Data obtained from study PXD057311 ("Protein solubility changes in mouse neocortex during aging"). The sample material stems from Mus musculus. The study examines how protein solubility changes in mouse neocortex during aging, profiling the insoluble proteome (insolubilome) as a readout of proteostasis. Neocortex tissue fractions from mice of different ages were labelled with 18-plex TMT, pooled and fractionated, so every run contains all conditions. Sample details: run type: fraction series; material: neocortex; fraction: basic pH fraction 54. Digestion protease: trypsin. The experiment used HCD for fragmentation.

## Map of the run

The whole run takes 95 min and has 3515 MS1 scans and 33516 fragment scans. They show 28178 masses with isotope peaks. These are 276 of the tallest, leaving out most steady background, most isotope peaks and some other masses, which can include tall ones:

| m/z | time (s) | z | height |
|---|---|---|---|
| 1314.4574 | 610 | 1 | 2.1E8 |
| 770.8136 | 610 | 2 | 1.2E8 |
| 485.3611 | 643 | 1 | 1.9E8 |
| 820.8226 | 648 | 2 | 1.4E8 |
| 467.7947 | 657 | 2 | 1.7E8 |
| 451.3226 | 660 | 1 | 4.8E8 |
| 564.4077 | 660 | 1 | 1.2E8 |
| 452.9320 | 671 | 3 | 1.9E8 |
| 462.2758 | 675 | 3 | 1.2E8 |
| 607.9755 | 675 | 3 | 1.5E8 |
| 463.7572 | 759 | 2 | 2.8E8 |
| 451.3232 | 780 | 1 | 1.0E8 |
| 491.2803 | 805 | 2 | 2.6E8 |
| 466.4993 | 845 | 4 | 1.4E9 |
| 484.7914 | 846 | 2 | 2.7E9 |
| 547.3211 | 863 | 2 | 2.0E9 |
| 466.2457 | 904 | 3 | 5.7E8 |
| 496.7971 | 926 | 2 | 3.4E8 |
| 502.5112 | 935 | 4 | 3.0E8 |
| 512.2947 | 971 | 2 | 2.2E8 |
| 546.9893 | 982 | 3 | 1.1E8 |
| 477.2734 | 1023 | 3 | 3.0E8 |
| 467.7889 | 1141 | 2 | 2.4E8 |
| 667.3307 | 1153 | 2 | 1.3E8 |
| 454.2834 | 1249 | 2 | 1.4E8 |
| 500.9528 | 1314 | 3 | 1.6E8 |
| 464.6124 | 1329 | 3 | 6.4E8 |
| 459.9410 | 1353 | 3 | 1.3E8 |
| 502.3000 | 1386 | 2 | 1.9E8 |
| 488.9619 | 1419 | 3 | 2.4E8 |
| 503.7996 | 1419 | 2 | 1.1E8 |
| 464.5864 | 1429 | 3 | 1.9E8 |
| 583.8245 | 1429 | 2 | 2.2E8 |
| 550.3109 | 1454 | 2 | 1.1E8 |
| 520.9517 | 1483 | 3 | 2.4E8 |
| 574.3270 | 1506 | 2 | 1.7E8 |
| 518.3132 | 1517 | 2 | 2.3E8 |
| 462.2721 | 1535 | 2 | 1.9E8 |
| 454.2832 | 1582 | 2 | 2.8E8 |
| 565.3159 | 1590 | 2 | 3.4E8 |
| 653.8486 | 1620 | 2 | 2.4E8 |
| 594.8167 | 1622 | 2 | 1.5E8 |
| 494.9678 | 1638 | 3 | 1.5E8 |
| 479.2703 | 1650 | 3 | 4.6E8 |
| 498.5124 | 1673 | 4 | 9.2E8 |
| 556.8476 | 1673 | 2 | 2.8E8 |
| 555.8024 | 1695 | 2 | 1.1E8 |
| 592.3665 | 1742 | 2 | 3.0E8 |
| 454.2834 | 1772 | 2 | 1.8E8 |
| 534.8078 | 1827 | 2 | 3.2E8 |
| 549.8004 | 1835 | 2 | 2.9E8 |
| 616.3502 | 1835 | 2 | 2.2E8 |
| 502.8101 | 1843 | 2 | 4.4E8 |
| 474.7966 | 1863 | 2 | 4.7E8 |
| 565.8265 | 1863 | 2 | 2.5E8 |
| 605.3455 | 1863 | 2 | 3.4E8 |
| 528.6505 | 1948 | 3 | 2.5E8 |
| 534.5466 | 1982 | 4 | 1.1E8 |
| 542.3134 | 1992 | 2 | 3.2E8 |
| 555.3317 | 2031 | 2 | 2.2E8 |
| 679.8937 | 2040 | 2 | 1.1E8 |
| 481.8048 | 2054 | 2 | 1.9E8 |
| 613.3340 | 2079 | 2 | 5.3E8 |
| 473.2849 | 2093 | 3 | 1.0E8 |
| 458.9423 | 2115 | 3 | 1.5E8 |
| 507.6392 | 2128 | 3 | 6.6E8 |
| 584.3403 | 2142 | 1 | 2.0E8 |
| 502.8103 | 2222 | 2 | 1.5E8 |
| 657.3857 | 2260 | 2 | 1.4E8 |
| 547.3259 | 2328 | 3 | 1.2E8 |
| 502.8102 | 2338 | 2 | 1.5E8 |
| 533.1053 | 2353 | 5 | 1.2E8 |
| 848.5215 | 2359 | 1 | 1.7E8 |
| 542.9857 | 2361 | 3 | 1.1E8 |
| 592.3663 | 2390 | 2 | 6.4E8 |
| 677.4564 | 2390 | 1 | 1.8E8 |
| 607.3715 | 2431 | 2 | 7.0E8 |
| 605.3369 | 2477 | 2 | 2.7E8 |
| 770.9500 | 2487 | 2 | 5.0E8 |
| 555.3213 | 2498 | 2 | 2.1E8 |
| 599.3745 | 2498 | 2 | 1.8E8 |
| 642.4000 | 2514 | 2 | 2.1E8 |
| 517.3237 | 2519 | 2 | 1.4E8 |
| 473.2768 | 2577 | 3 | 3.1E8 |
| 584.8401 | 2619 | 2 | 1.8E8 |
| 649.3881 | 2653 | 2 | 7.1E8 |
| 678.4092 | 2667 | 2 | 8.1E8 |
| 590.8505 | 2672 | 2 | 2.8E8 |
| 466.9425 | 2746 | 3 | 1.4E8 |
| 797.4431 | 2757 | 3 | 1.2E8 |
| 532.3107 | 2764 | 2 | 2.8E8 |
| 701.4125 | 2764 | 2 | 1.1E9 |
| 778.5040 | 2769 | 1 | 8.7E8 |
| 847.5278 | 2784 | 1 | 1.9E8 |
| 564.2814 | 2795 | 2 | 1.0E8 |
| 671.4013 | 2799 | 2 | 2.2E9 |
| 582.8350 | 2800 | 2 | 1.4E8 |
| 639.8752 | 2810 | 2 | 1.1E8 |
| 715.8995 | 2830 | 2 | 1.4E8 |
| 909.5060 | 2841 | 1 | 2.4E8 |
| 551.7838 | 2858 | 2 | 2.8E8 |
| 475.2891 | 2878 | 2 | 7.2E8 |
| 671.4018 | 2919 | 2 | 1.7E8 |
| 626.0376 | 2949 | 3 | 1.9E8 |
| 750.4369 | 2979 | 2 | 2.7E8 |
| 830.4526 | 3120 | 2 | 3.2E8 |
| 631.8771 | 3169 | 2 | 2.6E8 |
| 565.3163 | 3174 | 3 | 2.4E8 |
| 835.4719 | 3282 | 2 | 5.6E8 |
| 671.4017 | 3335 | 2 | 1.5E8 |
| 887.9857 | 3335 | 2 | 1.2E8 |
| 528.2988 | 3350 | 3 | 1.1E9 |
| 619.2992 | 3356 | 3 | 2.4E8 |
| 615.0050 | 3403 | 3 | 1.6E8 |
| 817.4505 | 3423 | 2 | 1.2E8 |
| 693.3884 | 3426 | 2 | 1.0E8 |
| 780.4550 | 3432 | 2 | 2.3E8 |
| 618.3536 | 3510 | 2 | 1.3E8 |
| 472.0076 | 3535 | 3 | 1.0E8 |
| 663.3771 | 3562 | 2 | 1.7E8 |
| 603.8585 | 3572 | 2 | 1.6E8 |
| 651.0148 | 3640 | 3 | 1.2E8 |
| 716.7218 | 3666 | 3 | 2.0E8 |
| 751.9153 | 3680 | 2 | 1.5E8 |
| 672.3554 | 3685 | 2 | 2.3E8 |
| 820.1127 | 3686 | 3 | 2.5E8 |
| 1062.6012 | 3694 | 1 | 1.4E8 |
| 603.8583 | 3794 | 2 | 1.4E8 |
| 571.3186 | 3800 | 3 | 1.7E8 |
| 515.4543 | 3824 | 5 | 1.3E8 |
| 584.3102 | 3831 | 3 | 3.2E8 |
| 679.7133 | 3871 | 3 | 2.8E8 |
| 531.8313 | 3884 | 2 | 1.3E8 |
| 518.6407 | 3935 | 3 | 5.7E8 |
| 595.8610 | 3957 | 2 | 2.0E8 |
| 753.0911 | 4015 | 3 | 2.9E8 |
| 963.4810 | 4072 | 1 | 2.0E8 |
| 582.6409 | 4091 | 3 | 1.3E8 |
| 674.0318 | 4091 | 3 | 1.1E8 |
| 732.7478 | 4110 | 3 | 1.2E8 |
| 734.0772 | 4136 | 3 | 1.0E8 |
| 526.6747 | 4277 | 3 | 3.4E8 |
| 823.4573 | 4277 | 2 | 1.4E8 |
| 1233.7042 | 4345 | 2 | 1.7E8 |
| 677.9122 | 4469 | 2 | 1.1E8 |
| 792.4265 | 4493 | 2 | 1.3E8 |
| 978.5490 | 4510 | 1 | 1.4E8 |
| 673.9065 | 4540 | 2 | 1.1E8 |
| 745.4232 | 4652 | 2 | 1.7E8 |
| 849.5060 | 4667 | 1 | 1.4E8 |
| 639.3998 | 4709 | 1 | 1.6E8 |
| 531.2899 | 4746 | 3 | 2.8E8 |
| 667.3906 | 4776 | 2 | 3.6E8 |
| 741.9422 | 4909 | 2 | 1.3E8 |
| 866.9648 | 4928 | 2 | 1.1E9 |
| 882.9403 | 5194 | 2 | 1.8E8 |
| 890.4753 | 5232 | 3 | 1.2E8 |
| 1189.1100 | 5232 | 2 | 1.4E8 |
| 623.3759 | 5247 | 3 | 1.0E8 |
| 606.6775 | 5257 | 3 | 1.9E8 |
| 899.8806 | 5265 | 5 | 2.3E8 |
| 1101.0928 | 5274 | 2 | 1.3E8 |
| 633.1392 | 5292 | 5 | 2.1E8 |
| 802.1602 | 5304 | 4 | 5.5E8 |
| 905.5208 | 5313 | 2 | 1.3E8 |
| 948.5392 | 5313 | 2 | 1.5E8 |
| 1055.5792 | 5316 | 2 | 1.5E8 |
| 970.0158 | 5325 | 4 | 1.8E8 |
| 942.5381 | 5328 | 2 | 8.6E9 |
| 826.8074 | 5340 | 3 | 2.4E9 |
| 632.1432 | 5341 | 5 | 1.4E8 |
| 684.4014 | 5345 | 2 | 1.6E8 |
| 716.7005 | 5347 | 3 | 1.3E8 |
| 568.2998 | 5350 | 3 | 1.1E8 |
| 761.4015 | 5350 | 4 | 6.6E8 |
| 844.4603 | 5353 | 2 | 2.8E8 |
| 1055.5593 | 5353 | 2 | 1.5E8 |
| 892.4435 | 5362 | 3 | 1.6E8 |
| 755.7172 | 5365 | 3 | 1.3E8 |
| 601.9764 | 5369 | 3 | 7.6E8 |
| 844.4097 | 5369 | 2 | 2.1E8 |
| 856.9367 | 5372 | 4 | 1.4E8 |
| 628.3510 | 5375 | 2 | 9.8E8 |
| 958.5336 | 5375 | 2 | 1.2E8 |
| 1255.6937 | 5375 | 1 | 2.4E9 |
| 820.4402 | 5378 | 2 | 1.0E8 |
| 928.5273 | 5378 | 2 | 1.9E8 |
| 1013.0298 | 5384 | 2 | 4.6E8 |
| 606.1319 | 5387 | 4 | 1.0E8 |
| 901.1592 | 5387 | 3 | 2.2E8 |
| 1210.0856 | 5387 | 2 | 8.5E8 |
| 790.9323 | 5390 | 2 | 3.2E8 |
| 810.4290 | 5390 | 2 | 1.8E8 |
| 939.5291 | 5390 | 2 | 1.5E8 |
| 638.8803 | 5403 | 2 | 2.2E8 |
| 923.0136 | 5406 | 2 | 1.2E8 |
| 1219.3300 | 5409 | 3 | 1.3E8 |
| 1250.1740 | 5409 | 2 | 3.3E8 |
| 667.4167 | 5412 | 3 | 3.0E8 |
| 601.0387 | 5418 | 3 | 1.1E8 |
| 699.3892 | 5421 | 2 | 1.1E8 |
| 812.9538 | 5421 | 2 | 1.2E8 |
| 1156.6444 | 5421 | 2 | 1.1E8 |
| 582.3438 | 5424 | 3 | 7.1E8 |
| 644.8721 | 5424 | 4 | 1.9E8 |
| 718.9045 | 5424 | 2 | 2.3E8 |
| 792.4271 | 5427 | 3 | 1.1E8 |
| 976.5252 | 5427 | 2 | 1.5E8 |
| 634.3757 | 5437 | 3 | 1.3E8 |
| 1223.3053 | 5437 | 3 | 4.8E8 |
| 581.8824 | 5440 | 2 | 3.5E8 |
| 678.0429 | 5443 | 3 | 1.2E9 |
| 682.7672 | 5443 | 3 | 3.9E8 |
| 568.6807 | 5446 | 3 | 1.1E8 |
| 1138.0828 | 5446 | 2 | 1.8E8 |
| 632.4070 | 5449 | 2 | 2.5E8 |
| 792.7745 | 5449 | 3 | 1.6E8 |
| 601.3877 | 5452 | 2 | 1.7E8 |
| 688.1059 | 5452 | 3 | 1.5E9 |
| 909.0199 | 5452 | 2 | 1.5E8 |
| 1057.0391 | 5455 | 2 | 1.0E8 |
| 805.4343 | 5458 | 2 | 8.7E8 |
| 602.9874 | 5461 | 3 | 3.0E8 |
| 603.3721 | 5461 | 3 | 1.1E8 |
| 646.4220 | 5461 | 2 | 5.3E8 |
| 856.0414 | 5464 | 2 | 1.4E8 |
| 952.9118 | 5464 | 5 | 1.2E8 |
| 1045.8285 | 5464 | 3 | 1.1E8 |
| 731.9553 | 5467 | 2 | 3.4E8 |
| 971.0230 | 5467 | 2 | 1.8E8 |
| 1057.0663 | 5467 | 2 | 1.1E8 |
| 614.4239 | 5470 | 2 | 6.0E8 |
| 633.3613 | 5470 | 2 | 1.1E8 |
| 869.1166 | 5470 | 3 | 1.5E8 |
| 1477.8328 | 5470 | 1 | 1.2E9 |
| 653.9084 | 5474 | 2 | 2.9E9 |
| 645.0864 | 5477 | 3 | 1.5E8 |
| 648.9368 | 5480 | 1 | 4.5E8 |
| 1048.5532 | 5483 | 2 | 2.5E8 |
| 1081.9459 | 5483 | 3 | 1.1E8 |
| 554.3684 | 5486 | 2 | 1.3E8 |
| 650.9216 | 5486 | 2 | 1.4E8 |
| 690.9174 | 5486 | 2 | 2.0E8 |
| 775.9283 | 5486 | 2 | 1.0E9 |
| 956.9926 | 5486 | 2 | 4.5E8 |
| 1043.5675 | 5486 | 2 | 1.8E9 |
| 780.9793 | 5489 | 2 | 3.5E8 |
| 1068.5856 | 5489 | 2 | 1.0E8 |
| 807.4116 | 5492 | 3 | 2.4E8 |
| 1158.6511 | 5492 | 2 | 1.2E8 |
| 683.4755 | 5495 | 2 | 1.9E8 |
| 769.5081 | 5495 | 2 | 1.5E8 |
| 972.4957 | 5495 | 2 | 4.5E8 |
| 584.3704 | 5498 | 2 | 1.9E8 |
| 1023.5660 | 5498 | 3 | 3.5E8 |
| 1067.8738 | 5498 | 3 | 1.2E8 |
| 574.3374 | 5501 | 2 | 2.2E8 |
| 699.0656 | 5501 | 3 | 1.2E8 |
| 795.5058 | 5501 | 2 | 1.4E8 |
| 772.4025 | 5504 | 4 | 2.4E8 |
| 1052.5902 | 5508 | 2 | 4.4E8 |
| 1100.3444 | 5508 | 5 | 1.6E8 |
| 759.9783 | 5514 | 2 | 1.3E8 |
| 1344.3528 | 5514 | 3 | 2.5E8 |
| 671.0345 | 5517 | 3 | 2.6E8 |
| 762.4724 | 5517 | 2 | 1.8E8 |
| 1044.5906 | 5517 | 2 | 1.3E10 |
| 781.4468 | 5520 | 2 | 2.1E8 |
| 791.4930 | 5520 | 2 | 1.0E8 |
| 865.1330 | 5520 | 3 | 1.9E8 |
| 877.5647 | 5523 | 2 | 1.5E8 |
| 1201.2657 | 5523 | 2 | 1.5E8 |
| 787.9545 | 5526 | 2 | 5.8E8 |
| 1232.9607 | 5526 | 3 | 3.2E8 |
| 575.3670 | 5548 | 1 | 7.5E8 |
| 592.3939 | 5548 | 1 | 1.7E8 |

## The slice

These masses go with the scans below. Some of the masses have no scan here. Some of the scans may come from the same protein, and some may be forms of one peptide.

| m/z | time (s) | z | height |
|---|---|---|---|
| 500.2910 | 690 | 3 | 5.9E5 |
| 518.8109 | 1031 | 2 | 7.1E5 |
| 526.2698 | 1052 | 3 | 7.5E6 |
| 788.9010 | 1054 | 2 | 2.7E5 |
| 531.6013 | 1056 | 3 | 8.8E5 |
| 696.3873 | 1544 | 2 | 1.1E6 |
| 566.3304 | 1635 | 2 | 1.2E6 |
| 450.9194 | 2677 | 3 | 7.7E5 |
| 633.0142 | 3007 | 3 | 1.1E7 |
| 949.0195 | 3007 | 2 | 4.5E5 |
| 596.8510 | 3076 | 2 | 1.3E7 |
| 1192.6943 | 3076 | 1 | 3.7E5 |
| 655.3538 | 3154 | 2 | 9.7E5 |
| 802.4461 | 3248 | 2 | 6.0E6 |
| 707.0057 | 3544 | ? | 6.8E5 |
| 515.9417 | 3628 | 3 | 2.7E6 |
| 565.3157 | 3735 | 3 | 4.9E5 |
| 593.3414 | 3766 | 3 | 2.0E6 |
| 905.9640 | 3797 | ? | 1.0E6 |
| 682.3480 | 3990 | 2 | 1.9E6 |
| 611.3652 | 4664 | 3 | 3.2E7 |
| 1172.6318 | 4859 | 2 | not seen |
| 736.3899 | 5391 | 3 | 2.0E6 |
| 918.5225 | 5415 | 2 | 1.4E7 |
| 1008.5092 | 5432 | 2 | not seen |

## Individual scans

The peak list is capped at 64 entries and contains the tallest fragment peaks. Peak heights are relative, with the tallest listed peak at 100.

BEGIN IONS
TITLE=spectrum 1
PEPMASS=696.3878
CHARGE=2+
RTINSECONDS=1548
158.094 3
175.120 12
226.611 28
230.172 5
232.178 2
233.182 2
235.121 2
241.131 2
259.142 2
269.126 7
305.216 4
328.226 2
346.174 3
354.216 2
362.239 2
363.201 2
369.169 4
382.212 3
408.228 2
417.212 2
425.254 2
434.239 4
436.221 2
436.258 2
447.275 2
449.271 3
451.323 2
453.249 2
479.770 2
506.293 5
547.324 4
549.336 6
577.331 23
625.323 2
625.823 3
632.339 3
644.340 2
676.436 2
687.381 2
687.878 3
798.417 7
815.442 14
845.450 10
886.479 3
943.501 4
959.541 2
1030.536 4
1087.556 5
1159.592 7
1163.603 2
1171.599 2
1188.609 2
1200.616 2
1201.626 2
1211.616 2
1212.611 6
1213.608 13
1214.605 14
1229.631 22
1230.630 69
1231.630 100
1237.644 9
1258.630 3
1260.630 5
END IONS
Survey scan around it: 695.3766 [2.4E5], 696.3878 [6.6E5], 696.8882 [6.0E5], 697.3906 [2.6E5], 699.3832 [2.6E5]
Assigned peaks: 175.120 y1, 363.201 y3, 434.239 y4, 547.324 y5, 815.442 y8, 408.228 y8++, 886.479 y9, 943.501 y10, 1030.536 y11, 362.239 b1, 449.271 b2, 506.293 b3, 577.331 b4, 845.450 b7, 158.094 y1-NH3, 259.142 y2-NH3, 346.174 y3-NH3, 417.212 y4-NH3, 644.340 y6-NH3, 798.417 y8-NH3, 1200.616 b11-NH3, 549.336 a4, 687.381 precursor-H2O++, 687.878 precursor-NH3++, 269.126 int PGN, 382.212 int PGNL, 453.249 int PGNLA, 305.216 cleaved tag, 1201.626 b11-NH3 isotope
Leading candidate: [TMTpro]-GSGAPGNLASTR (0.99)
Source protein: SH3 and multiple ankyrin repeat domains protein 1 (Shank1, D3YZU1)

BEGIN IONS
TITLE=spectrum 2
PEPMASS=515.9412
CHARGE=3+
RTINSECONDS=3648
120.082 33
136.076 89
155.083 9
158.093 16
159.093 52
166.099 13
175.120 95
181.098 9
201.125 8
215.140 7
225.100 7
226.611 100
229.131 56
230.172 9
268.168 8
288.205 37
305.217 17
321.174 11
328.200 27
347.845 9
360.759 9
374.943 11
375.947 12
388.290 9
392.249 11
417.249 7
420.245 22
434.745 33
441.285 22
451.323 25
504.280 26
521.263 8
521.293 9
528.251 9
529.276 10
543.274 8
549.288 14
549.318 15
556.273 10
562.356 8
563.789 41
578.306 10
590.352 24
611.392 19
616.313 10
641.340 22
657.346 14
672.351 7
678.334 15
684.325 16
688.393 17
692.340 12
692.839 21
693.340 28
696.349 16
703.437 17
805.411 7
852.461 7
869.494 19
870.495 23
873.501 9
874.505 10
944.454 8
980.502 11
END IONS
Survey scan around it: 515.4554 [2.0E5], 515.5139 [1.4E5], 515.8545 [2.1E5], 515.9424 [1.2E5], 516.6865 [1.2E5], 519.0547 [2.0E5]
Assigned peaks: 175.120 y1, 288.205 y2, 549.318 y4, 434.745 y6++, 563.789 y8++, 420.245 b1, 549.288 b2, 678.334 b3, 556.273 b6++, 158.093 y1-NH3, 688.393 y5-NH3, 980.502 y7-NH3, 392.249 a1, 521.293 a2, 120.082 imm(F), 136.076 imm(Y), 305.217 cleaved tag
Leading candidate: [TMTpro]-DEEYRNFLR (0.99)
Source protein: cGMP-dependent protein kinase 2 (Prkg2, Q61410)

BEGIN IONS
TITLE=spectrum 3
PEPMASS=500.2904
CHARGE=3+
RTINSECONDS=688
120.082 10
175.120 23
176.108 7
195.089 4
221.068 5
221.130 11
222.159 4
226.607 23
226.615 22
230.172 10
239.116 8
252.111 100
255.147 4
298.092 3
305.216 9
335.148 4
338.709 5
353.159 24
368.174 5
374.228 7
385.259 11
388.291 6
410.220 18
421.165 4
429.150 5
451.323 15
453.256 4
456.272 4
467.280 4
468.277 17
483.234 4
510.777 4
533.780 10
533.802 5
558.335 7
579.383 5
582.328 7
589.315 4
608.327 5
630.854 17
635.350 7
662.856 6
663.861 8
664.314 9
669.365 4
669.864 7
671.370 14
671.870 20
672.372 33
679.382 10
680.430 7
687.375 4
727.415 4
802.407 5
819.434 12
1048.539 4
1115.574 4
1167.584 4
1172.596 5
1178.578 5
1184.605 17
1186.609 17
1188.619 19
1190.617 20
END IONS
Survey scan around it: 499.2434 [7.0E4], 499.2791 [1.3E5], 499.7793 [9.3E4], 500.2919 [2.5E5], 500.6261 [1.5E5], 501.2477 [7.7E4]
Assigned peaks: 451.323 y1, 579.383 y2, 680.430 y3, 819.434 b4, 410.220 b4++, 1048.539 b6, 510.777 y6-H2O++, 558.335 b2-NH3, 687.375 b3-NH3, 802.407 b4-NH3, 305.216 cleaved tag
Leading candidate: [TMTpro]-RNEDTQK[TMTpro] (0.90)
Source protein: Biorientation of chromosomes in cell division protein 1-like 1 (Bod1l, E9Q6J5)

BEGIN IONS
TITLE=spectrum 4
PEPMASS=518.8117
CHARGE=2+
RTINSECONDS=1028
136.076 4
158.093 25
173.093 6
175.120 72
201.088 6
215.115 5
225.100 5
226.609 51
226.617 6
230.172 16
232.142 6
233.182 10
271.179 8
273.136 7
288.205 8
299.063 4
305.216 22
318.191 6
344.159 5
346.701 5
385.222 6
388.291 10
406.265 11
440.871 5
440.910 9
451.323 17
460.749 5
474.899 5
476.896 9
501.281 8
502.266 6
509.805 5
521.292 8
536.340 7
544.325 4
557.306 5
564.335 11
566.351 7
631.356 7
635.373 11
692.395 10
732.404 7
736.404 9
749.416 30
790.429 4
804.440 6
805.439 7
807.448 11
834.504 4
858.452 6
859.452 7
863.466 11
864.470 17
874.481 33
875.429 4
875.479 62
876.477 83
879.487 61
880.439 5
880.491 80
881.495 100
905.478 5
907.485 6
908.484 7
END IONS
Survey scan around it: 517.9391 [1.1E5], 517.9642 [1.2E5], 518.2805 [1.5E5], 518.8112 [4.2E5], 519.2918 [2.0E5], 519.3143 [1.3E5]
Assigned peaks: 175.120 y1, 288.205 y2, 544.325 y6, 631.356 y7, 406.265 b1, 564.335 b3, 635.373 b4, 692.395 b5, 749.416 b6, 158.093 y1-NH3, 271.179 y2-NH3, 385.222 y4-NH3, 536.340 a3, 509.805 precursor-H2O++, 305.216 cleaved tag
Leading candidate: [TMTpro]-TSAAGGLR (0.99)
Source protein: Rho GTPase-activating protein 27 (Arhgap27, A2AB59)

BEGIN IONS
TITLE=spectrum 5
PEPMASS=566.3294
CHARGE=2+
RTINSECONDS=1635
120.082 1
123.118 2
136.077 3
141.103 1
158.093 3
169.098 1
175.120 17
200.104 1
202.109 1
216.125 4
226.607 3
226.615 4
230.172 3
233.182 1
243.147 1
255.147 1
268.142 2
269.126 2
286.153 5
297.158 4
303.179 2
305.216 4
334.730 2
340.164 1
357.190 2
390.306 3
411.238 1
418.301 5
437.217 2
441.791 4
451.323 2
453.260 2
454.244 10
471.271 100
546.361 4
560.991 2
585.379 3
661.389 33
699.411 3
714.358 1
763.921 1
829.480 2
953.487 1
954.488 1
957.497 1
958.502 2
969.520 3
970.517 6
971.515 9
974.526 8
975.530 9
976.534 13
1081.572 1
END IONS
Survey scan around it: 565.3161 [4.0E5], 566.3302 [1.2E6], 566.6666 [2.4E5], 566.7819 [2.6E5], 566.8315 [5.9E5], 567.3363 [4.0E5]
Assigned peaks: 175.120 y1, 303.179 y2, 471.271 y4, 714.358 y6, 418.301 b1, 546.361 b2, 661.389 b3, 829.480 b5, 158.093 y1-NH3, 286.153 y2-NH3, 357.190 y3-NH3, 453.260 y4-H2O, 454.244 y4-NH3, 390.306 a1, 141.103 int PA-CO, 169.098 int PA, 200.104 int AQ, 297.158 int PAQ, 305.216 cleaved tag
Leading candidate: [TMTpro]-LQDPAQR (0.98)
Source protein: Rho GTPase-activating protein 27 (Arhgap27, A2AB59)

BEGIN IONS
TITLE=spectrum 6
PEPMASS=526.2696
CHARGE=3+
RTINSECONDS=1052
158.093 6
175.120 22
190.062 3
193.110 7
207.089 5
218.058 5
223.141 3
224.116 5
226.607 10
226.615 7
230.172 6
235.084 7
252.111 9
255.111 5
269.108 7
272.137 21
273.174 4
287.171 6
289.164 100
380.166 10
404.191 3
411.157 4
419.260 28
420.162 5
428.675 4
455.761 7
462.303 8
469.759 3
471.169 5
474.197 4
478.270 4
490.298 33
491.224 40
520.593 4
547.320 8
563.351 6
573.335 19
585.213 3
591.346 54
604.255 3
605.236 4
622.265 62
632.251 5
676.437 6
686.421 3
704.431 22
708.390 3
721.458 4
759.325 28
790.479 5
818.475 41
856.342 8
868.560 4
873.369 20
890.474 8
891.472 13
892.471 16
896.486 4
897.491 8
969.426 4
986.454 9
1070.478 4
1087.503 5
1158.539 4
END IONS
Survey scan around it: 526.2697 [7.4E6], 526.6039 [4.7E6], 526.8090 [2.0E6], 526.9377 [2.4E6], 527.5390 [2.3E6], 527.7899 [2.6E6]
Assigned peaks: 175.120 y1, 289.164 y2, 404.191 y3, 491.224 y4, 622.265 y5, 759.325 y6, 380.166 y6++, 873.369 y7, 986.454 y8, 1087.503 y9, 1158.539 y10, 419.260 b1, 490.298 b2, 591.346 b3, 704.431 b4, 818.475 b5, 478.270 b6++, 158.093 y1-NH3, 272.137 y2-NH3, 474.197 y4-NH3, 604.255 y5-H2O, 605.236 y5-NH3, 856.342 y7-NH3, 428.675 y7-NH3++, 969.426 y8-NH3, 1070.478 y9-NH3, 573.335 b3-H2O, 686.421 b4-H2O, 469.759 b6-NH3++, 462.303 a2, 563.351 a3, 676.437 a4, 790.479 a5, 520.593 precursor-NH3+++, 224.116 int NH-CO, 252.111 int NH, 269.108 int HM, 471.169 int HMSD
Leading candidate: [TMTpro]-NATLNHMSDNR (0.99)
Source protein: Bridge-like lipid transfer protein family member 3B (Bltp3b, A2RSJ4)

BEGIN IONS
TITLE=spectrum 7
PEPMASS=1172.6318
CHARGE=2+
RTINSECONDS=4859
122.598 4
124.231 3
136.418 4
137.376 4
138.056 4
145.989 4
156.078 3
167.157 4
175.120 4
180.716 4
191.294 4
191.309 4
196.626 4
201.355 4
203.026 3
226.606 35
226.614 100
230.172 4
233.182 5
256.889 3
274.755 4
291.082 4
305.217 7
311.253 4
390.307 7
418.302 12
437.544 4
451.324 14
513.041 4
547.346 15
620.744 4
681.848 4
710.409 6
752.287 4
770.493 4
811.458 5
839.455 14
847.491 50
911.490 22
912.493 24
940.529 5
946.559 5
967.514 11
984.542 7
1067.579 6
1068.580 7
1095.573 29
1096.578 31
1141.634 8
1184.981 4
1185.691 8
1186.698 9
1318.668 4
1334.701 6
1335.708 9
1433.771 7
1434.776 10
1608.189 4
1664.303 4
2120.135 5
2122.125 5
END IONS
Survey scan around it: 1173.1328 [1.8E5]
Assigned peaks: 451.324 y1, 911.490 y5, 418.302 b1, 547.346 b2, 710.409 b3, 839.455 b4, 967.514 b5, 1095.573 b6, 1334.701 b9, 1433.771 b10, 847.491 y5-CH4SO, 946.559 y6-CH4SO, 1185.691 y9-CH4SO, 390.307 a1, 811.458 a4, 1067.579 a6, 305.217 cleaved tag, 912.493 y5 isotope, 1068.580 a6 isotope, 1096.578 b6 isotope, 1186.698 y9-CH4SO isotope, 1335.708 b9 isotope, 1434.776 b10 isotope
Leading candidate: [TMTpro]-IEYEQQPAAVPSM[Oxidation]EK[TMTpro] (0.99)
Source protein: SH3 and multiple ankyrin repeat domains protein 1 (Shank1, D3YZU1)

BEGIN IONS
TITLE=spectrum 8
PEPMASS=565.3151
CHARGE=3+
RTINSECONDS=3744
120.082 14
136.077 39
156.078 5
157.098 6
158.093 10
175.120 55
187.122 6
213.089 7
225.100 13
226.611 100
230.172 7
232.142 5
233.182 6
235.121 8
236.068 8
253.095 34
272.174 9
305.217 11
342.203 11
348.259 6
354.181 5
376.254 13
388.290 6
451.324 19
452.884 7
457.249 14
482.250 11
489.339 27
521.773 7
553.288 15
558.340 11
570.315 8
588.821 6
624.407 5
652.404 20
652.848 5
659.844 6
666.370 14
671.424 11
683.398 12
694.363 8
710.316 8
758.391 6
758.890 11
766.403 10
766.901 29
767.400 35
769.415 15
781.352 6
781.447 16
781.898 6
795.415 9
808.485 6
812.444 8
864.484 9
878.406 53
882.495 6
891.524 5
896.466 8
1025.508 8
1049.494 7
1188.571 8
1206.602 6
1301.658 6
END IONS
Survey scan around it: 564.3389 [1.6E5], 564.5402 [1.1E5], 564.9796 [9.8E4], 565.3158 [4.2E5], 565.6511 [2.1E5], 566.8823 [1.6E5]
Assigned peaks: 451.324 y1, 457.249 y5++, 521.773 y6++, 659.844 y8++, 376.254 b1, 489.339 b2, 652.404 b3, 781.447 b4, 896.466 y5-NH3, 1025.508 y6-NH3, 1188.571 y7-NH3, 1301.658 y8-NH3, 348.259 a1, 624.407 a3, 136.077 imm(Y), 305.217 cleaved tag
Leading candidate: [TMTpro]-AIYESPDYK[TMTpro] (0.85); alternatively other (0.15)
Source protein: Membrane associated guanylate kinase, WW and PDZ domain containing 2 (Magi2, A0A140LHL1)

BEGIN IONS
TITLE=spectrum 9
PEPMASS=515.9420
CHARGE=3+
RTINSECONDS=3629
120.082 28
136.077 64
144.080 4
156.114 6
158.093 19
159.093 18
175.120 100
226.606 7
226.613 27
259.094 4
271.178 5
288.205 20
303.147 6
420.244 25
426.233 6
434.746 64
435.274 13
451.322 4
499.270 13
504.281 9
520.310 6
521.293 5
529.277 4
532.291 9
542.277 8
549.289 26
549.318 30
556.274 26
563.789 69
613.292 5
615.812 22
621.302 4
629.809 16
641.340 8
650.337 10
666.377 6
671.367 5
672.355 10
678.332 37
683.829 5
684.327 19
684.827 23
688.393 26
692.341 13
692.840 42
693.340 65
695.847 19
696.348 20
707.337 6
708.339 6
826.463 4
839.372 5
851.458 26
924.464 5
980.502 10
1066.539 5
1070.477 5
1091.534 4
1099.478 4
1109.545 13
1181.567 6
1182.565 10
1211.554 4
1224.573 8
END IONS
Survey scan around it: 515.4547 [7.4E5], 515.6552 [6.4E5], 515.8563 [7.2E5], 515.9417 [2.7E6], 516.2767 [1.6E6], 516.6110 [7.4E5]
Same precursor as scan 2 and at about the same time. The peaks in common include that scan's b2, b3, b6++, y1, y2, y4, y6++ and y8++.
Assigned peaks: 175.120 y1, 288.205 y2, 435.274 y3, 549.318 y4, 434.746 y6++, 499.270 y7++, 563.789 y8++, 420.244 b1, 549.289 b2, 678.332 b3, 556.274 b6++, 629.809 b7++, 158.093 y1-NH3, 271.178 y2-NH3, 532.291 y4-NH3, 688.393 y5-NH3, 851.458 y6-NH3, 426.233 y6-NH3++, 980.502 y7-NH3, 1109.545 y8-NH3, 521.293 a2, 650.337 a3, 259.094 int EE, 120.082 imm(F), 136.077 imm(Y)
Leading candidate: [TMTpro]-DEEYRNFLR (0.99)
Source protein: cGMP-dependent protein kinase 2 (Prkg2, Q61410)

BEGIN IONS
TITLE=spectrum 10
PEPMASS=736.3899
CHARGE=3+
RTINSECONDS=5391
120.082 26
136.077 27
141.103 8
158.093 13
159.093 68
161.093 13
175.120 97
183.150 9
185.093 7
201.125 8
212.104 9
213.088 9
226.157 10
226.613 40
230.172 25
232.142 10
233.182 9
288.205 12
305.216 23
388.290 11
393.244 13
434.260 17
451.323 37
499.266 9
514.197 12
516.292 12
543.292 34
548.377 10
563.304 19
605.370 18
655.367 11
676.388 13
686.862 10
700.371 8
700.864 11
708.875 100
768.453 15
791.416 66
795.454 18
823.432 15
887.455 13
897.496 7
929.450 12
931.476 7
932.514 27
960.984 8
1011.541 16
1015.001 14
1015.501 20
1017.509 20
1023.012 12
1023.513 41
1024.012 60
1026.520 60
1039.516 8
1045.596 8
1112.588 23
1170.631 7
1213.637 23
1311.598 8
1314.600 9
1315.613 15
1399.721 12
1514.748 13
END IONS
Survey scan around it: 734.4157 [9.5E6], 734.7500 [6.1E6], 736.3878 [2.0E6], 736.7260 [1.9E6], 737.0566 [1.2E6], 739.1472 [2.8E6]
Assigned peaks: 175.120 y1, 288.205 y2, 516.292 y4, 393.244 y6++, 708.875 y11++, 887.455 y14++, 434.260 b1, 563.304 b2, 676.388 b3, 791.416 b4, 158.093 y1-NH3, 499.266 y4-NH3, 655.367 y5-NH3, 768.453 y6-NH3, 897.496 y7-NH3, 1011.541 y8-NH3, 1112.588 y9-NH3, 1213.637 y10-NH3, 1399.721 y11-NH3, 1514.748 y12-NH3, 159.093 imm(W), 305.216 cleaved tag
Leading candidate: [TMTpro]-EEIDWTTNELRNNLR (0.99)
Source protein: Syntaxin-6 (Stx6, Q9JKK1)

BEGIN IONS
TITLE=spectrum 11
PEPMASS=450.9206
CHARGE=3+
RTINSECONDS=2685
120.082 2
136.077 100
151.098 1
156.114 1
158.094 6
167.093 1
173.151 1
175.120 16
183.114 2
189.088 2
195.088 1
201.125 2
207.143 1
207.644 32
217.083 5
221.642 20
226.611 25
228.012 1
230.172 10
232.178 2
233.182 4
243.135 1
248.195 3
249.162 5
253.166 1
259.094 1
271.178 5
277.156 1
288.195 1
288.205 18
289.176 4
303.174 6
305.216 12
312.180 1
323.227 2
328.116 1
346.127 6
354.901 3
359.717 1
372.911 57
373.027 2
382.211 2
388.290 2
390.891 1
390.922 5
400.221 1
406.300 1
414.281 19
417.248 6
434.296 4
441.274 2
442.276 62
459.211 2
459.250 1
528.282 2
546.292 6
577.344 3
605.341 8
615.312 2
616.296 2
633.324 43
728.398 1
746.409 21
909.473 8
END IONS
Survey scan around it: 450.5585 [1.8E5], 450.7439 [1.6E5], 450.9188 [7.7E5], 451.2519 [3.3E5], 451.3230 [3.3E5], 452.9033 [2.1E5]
Assigned peaks: 175.120 y1, 288.205 y2, 417.248 y3, 546.292 y4, 633.324 y5, 746.409 y6, 909.473 y7, 442.276 b1, 221.642 b1++, 605.341 b2, 303.174 b2++, 359.717 b3++, 158.094 y1-NH3, 271.178 y2-NH3, 400.221 y3-NH3, 528.282 y4-H2O, 615.312 y5-H2O, 616.296 y5-NH3, 728.398 y6-H2O, 414.281 a1, 577.344 a2, 183.114 int LS-H2O, 189.088 int SE-CO, 201.125 int LS, 217.083 int SE, 243.135 int EL, 249.162 int YL-CO, 259.094 int EE, 277.156 int YL, 328.116 int SEE-H2O, 346.127 int SEE, 459.211 int LSEE, 136.077 imm(Y), 305.216 cleaved tag
Leading candidate: [TMTpro]-HYLSEELR (0.99)
Source protein: 7SK snRNA methylphosphate capping enzyme (Mepce, Q8K3A9)

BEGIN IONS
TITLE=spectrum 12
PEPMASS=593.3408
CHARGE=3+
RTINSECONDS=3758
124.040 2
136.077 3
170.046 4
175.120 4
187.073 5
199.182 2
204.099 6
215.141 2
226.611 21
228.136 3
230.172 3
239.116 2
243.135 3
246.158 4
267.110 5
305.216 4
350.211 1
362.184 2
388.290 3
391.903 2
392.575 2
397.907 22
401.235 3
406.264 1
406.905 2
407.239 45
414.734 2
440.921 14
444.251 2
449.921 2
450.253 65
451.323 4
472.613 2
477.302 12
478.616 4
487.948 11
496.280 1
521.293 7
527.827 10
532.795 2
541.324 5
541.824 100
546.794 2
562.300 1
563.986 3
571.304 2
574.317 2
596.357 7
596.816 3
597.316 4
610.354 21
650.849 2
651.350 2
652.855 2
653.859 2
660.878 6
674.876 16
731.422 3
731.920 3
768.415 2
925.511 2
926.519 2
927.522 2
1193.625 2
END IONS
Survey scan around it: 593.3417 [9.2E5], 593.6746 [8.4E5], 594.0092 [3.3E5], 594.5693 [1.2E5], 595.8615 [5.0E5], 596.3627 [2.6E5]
Assigned peaks: 204.099 y2, 406.264 b1, 521.293 b2, 477.302 b3++, 541.824 b4++, 610.354 b5++, 674.876 b6++, 731.422 b7++, 187.073 y2-NH3, 305.216 cleaved tag, 731.920 b7++ isotope
Leading candidate: [TMTpro]-TDK[TMTpro]EHELLNA (0.95)
Source protein: Islet cell autoantigen 1 (Ica1, P97411)

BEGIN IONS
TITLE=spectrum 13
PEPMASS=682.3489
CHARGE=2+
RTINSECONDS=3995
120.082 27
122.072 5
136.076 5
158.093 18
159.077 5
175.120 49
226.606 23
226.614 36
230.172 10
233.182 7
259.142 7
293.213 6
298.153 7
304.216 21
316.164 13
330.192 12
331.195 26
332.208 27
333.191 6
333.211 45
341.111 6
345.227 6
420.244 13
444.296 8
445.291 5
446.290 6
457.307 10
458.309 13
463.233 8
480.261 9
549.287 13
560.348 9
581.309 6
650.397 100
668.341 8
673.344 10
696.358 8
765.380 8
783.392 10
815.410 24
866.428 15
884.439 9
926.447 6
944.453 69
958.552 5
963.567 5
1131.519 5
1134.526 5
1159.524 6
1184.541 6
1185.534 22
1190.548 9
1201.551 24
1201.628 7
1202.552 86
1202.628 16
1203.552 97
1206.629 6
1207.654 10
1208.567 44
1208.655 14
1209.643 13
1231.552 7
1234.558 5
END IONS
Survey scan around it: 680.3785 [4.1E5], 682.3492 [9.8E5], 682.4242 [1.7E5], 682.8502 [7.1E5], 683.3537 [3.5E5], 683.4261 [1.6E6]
Assigned peaks: 175.120 y1, 333.191 y3, 480.261 y4, 581.309 y5, 668.341 y6, 815.410 y7, 944.453 y8, 420.244 b1, 549.287 b2, 696.358 b3, 783.392 b4, 884.439 b5, 158.093 y1-NH3, 259.142 y2-NH3, 316.164 y3-NH3, 463.233 y4-NH3, 926.447 y8-H2O, 765.380 b4-H2O, 866.428 b5-H2O, 673.344 precursor-H2O++, 120.082 imm(F)
Leading candidate: [TMTpro]-DEFSTFGTR (0.99)
Source protein: Calcium homeostasis endoplasmic reticulum protein (Cherp, Q8CGZ0)

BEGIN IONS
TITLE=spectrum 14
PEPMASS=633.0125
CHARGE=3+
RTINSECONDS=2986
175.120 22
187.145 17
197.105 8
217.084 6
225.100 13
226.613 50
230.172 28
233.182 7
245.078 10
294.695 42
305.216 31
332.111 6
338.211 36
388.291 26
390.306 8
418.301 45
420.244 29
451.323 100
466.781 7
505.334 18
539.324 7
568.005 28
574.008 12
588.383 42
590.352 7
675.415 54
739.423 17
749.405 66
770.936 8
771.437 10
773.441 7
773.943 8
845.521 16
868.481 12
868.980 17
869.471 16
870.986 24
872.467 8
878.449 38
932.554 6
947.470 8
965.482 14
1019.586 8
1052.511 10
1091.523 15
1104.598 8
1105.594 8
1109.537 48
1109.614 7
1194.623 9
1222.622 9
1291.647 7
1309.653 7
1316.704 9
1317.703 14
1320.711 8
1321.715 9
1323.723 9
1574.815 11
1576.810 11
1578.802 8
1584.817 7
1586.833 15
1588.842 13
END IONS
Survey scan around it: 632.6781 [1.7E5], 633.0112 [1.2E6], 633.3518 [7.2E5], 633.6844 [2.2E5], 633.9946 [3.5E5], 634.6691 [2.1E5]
Assigned peaks: 451.323 y1, 588.383 y2, 294.695 y2++, 675.415 y3, 338.211 y3++, 845.521 y5, 932.554 y6, 466.781 y6++, 1019.586 y7, 418.301 b1, 505.334 b2, 749.405 b4, 878.449 b5, 965.482 b6, 1052.511 b7, 1109.537 b8, 1222.622 b9, 1309.653 b10, 947.470 b6-H2O, 1091.523 b8-H2O, 1291.647 b10-H2O, 390.306 a1, 1194.623 a9, 197.105 int SH-CO, 217.084 int SE, 225.100 int SH, 245.078 int ED, 332.111 int SED, 305.216 cleaved tag
Leading candidate: [TMTpro]-ISEDESSGLSHK[TMTpro] (0.99)
Source protein: Bridge-like lipid transfer protein family member 3B (Bltp3b, A2RSJ4)

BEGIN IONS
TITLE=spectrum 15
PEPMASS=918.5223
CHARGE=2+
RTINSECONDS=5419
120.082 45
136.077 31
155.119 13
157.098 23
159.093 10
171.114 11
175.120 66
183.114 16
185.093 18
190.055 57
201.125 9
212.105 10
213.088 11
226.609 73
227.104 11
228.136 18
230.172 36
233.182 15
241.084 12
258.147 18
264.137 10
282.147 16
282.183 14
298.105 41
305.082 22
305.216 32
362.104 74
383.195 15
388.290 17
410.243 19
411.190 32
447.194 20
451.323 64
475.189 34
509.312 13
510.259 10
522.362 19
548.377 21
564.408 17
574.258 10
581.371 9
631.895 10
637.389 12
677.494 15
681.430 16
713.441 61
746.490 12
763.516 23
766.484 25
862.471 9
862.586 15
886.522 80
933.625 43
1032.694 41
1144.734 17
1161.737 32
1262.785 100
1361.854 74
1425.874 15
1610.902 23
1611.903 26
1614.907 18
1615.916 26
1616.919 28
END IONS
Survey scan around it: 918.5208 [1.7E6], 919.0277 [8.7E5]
Assigned peaks: 175.120 y1, 763.516 y4, 862.586 y5, 933.625 y6, 1032.694 y7, 1161.737 y8, 581.371 y8++, 1262.785 y9, 631.895 y9++, 1361.854 y10, 681.430 y10++, 766.484 y12++, 190.055 b1, 305.082 b2, 362.104 b3, 475.189 b4, 574.258 b5, 746.490 y4-NH3, 241.084 b2-CH4SO, 298.105 b3-CH4SO, 411.190 b4-CH4SO, 510.259 b5-CH4SO, 447.194 a4, 886.522 precursor-CH4SO++, 228.136 int AVG, 305.216 cleaved tag
Leading candidate: [Acetyl]-M[Oxidation]DGIVTEVAVGVK[TMTpro]R (0.99)
Source protein: Polypyrimidine tract-binding protein 2 (Ptbp2, Q91Z31)

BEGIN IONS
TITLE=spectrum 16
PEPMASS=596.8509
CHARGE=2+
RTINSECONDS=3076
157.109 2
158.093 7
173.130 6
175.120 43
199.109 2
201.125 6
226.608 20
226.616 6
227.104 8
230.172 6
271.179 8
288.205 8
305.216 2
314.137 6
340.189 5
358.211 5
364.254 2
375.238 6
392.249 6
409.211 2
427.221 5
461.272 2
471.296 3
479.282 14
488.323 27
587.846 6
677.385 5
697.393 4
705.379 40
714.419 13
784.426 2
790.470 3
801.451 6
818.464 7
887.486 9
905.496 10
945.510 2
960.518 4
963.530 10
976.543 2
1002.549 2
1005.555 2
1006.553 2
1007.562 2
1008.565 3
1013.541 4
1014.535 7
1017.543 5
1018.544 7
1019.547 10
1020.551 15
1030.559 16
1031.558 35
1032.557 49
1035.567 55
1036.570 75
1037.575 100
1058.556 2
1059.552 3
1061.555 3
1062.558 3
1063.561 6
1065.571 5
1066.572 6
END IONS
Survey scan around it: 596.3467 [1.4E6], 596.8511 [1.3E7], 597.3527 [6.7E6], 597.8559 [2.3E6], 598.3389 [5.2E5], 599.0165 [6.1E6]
Assigned peaks: 175.120 y1, 288.205 y2, 375.238 y3, 488.323 y4, 714.419 y6, 801.451 y7, 392.249 b1, 479.282 b2, 705.379 b4, 818.464 b5, 905.496 b6, 157.109 y1-H2O, 158.093 y1-NH3, 271.179 y2-NH3, 358.211 y3-NH3, 471.296 y4-NH3, 697.393 y6-NH3, 784.426 y7-NH3, 461.272 b2-H2O, 887.486 b6-H2O, 364.254 a1, 677.385 a4, 790.470 a5, 587.846 precursor-H2O++, 314.137 int SPE, 340.189 int PEI, 427.221 int SPEI, 305.216 cleaved tag
Leading candidate: [TMTpro]-SSPEISLR (0.99)
Source protein: Bridge-like lipid transfer protein family member 3B (Bltp3b, A2RSJ4)

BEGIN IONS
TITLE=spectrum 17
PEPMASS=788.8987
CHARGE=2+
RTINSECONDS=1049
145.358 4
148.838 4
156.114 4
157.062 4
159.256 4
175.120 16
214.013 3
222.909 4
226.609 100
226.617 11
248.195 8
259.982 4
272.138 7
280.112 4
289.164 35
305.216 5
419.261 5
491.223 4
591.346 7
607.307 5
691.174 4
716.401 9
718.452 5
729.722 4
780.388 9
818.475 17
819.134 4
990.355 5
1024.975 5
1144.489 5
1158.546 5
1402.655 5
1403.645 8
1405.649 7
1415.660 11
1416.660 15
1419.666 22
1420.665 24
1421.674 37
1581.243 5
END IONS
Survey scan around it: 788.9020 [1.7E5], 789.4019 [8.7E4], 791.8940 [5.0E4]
The same neutral mass as scan 6, in a different charge state and at about the same time. Recurring here: that scan's b1, b3, b5, y1, y2, y4 and y10.
Assigned peaks: 175.120 y1, 289.164 y2, 491.223 y4, 1158.546 y10, 419.261 b1, 591.346 b3, 818.475 b5, 272.138 y2-NH3, 780.388 precursor-NH3++, 305.216 cleaved tag
Leading candidate: [TMTpro]-NATLNHMSDNR (0.99)
Source protein: Bridge-like lipid transfer protein family member 3B (Bltp3b, A2RSJ4)

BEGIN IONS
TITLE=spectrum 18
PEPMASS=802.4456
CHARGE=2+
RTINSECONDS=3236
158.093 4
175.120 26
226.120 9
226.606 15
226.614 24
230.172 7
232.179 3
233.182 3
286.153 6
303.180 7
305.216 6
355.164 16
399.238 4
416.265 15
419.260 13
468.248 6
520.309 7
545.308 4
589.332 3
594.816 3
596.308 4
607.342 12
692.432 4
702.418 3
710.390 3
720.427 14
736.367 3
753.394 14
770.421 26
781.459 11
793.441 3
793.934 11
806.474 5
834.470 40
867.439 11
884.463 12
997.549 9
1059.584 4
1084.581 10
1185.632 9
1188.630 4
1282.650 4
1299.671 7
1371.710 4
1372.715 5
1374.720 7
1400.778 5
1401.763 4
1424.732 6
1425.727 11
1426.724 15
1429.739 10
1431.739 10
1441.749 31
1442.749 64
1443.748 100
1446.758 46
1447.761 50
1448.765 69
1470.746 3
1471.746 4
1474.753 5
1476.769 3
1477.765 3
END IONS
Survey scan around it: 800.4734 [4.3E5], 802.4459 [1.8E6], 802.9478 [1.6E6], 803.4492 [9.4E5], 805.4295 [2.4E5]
Assigned peaks: 175.120 y1, 303.180 y2, 416.265 y3, 545.308 y4, 770.421 y6, 884.463 y7, 997.549 y8, 1084.581 y9, 1185.632 y10, 419.260 b1, 520.309 b2, 607.342 b3, 720.427 b4, 834.470 b5, 1059.584 b7, 1188.630 b8, 158.093 y1-NH3, 286.153 y2-NH3, 399.238 y3-NH3, 753.394 y6-NH3, 867.439 y7-NH3, 589.332 b3-H2O, 702.418 b4-H2O, 692.432 a4, 806.474 a5, 793.441 precursor-H2O++, 793.934 precursor-NH3++, 355.164 int PQE, 468.248 int PQEL, 596.308 int PQELQ, 305.216 cleaved tag
Leading candidate: [TMTpro]-NTSLNPQELQR (0.99)
Source protein: RanBP-type and C3HC4-type zinc finger-containing protein 1 (Rbck1, Q9WUB0)

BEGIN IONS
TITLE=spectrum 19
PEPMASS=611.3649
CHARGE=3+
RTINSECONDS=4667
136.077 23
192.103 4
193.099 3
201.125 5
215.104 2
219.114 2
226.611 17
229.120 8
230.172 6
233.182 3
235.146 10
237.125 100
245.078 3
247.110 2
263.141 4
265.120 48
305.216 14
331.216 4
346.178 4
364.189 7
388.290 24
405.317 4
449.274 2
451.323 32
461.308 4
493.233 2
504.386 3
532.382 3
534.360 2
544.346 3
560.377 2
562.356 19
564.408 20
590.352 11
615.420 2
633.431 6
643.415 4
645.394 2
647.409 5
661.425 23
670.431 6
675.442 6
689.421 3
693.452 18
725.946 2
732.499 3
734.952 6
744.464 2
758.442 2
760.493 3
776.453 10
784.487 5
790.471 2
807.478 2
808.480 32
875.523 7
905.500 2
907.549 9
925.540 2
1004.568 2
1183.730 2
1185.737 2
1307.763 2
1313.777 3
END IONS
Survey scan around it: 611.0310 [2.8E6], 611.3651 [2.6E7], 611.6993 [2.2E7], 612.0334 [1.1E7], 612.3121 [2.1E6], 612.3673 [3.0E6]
Assigned peaks: 451.323 y1, 461.308 b1, 562.356 b2, 661.425 b3, 331.216 b3++, 544.346 b2-H2O, 643.415 b3-H2O, 534.360 a2, 633.431 a3, 136.077 imm(Y)
Leading candidate: [TMTpro]-RTVYQMALNK[TMTpro] (0.80); alternatively other (0.20)
Source protein: SH3 and multiple ankyrin repeat domains protein 1 (Shank1, D3YZU1), if the peptide is right

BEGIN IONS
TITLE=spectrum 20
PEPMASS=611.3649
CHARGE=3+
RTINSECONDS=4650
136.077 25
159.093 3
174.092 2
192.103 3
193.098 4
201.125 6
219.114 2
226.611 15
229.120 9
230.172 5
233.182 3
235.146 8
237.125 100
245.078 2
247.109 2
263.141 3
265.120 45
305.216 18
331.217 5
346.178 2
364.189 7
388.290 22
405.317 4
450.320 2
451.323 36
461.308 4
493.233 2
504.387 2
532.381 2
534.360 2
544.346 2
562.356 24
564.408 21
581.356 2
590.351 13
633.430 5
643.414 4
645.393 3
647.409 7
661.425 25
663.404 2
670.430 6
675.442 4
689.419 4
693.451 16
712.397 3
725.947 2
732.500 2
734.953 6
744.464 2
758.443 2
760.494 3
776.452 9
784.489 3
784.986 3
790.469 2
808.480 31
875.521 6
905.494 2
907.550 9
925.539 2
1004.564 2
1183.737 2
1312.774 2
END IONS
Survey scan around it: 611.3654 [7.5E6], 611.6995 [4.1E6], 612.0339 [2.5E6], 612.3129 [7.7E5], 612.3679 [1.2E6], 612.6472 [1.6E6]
Assigned peaks: 451.323 y1, 461.308 b1, 562.356 b2, 661.425 b3, 331.217 b3++, 544.346 b2-H2O, 643.414 b3-H2O, 534.360 a2, 633.430 a3, 136.077 imm(Y)
Leading candidate: [TMTpro]-RTVYQMALNK[TMTpro] (0.75); alternatively other (0.25)
Source protein: SH3 and multiple ankyrin repeat domains protein 1 (Shank1, D3YZU1), if the peptide is right

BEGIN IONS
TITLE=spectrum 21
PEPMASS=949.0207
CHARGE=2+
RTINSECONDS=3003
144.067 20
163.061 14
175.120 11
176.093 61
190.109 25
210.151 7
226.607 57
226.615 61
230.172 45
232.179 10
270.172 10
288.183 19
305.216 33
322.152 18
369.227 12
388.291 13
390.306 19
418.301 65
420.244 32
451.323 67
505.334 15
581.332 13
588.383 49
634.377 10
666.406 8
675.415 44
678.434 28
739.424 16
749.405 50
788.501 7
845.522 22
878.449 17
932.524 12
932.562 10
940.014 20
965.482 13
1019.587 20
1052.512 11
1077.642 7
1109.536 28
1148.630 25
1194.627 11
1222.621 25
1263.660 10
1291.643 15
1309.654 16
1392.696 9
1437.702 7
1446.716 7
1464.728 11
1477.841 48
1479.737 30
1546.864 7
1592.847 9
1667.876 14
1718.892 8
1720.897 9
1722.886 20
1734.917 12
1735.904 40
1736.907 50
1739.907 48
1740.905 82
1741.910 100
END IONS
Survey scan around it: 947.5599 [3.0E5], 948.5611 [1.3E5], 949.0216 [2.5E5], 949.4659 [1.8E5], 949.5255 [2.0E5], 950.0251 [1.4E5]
The same neutral mass as scan 14, at another charge and at about the same time. Shared peaks include that scan's b9, b10, y1, y2, y3, y5, y6 and y7.
Assigned peaks: 451.323 y1, 588.383 y2, 675.415 y3, 788.501 y4, 845.522 y5, 932.562 y6, 1019.587 y7, 1148.630 y8, 1263.660 y9, 1392.696 y10, 1479.737 y11, 418.301 b1, 505.334 b2, 634.377 b3, 749.405 b4, 878.449 b5, 965.482 b6, 1052.512 b7, 1109.536 b8, 1222.621 b9, 1309.654 b10, 1446.716 b11, 1291.643 b10-H2O, 390.306 a1, 1194.627 a9, 940.014 precursor-H2O++, 305.216 cleaved tag
Leading candidate: [TMTpro]-ISEDESSGLSHK[TMTpro] (0.99)
Source protein: Bridge-like lipid transfer protein family member 3B (Bltp3b, A2RSJ4)

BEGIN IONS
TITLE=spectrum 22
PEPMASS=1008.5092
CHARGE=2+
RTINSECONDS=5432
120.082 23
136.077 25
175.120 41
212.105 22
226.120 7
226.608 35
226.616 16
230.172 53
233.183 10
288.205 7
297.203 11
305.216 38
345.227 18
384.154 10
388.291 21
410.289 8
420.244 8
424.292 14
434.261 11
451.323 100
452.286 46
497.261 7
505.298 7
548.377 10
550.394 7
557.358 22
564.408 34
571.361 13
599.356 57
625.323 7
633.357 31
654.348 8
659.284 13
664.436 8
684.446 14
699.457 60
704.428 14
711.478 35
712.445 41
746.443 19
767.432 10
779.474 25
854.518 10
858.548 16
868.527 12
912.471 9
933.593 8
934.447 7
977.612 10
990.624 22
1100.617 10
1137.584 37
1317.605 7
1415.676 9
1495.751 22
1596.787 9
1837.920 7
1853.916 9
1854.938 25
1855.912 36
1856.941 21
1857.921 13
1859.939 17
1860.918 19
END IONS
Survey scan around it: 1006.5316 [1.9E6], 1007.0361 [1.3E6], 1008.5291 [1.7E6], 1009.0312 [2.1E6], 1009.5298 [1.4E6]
Assigned peaks: 175.120 y1, 345.227 y3, 934.447 y9, 1596.787 y15, 420.244 b1, 654.348 b3, 767.432 b4, 120.082 imm(F), 305.216 cleaved tag
Leading candidate: [TMTpro]-DSFIVSEGANTMDIGR (0.90)
Source protein: 2-hydroxyacyl-CoA lyase 1 (Hacl1, Q9QXE0)

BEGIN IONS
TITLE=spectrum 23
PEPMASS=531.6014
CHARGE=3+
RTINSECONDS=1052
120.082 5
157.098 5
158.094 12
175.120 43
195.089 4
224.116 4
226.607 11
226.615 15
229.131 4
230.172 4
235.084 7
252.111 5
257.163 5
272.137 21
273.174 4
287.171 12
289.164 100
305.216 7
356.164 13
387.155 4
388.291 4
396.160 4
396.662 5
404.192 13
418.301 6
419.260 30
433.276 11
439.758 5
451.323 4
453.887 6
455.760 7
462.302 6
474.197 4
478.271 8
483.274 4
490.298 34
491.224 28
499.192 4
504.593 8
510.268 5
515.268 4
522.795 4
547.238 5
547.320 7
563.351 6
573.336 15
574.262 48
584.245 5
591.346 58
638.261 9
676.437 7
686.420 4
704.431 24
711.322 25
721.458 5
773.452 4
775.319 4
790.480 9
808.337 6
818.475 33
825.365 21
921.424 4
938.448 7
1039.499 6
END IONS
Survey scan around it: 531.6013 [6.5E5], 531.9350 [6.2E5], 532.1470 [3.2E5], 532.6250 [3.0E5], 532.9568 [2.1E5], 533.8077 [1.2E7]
Compared with scan 6, this peptide measures about 16.00 Da heavier. Recurring here: that scan's b3, b4, b5, b6++, y1, y2, y3 and y4. Moved by the same mass: that scan's y5 to 638.261, y6 to 775.319.
Assigned peaks: 175.120 y1, 289.164 y2, 404.192 y3, 491.224 y4, 638.261 y5, 775.319 y6, 419.260 b1, 490.298 b2, 591.346 b3, 704.431 b4, 818.475 b5, 478.271 b6++, 158.094 y1-NH3, 272.137 y2-NH3, 474.197 y4-NH3, 574.262 y5-CH4SO, 711.322 y6-CH4SO, 825.365 y7-CH4SO, 938.448 y8-CH4SO, 1039.499 y9-CH4SO, 573.336 b3-H2O, 686.420 b4-H2O, 462.302 a2, 563.351 a3, 676.437 a4, 790.480 a5, 510.268 precursor-CH4SO+++, 224.116 int NH-CO, 252.111 int NH, 305.216 cleaved tag
Leading candidate: [TMTpro]-NATLNHM[Oxidation]SDNR (0.99)
Source protein: Bridge-like lipid transfer protein family member 3B (Bltp3b, A2RSJ4)

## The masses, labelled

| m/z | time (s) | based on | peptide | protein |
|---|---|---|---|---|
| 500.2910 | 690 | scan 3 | [TMTpro]-RNEDTQK[TMTpro] | Bod1l |
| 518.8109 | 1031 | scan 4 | [TMTpro]-TSAAGGLR | Arhgap27 |
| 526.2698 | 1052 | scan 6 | [TMTpro]-NATLNHMSDNR | Bltp3b |
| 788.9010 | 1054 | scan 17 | [TMTpro]-NATLNHMSDNR | Bltp3b |
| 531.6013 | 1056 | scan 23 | [TMTpro]-NATLNHM[Oxidation]SDNR | Bltp3b |
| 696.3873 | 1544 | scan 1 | [TMTpro]-GSGAPGNLASTR | Shank1 |
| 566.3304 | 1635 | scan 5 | [TMTpro]-LQDPAQR | Arhgap27 |
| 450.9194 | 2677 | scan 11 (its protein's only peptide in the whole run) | [TMTpro]-HYLSEELR | Mepce (rests on one peptide) |
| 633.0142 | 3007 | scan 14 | [TMTpro]-ISEDESSGLSHK[TMTpro] | Bltp3b |
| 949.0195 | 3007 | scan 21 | [TMTpro]-ISEDESSGLSHK[TMTpro] | Bltp3b |
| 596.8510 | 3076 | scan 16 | [TMTpro]-SSPEISLR | Bltp3b |
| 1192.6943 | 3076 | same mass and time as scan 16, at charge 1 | [TMTpro]-SSPEISLR | Bltp3b |
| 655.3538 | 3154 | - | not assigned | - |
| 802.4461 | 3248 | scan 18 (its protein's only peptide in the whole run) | [TMTpro]-NTSLNPQELQR | Rbck1 (rests on one peptide) |
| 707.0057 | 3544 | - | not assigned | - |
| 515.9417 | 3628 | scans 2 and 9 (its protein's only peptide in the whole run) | [TMTpro]-DEEYRNFLR | Prkg2 (rests on one peptide) |
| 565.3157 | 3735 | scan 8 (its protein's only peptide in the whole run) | [TMTpro]-AIYESPDYK[TMTpro] | Magi2 (rests on one peptide) |
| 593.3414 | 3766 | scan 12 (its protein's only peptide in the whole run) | [TMTpro]-TDK[TMTpro]EHELLNA | Ica1 (rests on one peptide) |
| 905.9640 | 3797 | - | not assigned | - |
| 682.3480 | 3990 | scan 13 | [TMTpro]-DEFSTFGTR | Cherp |
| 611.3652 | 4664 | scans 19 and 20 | [TMTpro]-RTVYQMALNK[TMTpro] (uncertain) | Shank1, if the peptide is right |
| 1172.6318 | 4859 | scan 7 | [TMTpro]-IEYEQQPAAVPSM[Oxidation]EK[TMTpro] | Shank1 |
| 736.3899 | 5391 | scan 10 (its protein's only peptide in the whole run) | [TMTpro]-EEIDWTTNELRNNLR | Stx6 (rests on one peptide) |
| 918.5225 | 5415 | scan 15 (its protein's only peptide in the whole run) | [Acetyl]-M[Oxidation]DGIVTEVAVGVK[TMTpro]R | Ptbp2 (rests on one peptide) |
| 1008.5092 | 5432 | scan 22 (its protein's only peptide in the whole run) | [TMTpro]-DSFIVSEGANTMDIGR | Hacl1 (rests on one peptide) |

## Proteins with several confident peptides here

- Scans 1 and 7: 2 peptides of SH3 and multiple ankyrin repeat domains protein 1 (Shank1, D3YZU1). These scans cover residues 44-55 and 804-818 of its 2167 residues. Scans 19 and 20 may belong here too.
- Scans 4 and 5: 2 peptides of Rho GTPase-activating protein 27 (Arhgap27, A2AB59). These scans cover residues 521-528 and 777-783 of its 869 residues.
- Scans 6, 14, 16, 17, 21 and 23: 3 peptides of Bridge-like lipid transfer protein family member 3B (Bltp3b, A2RSJ4). These scans cover residues 921-931, 974-985 and 1249-1256 of its 1457 residues.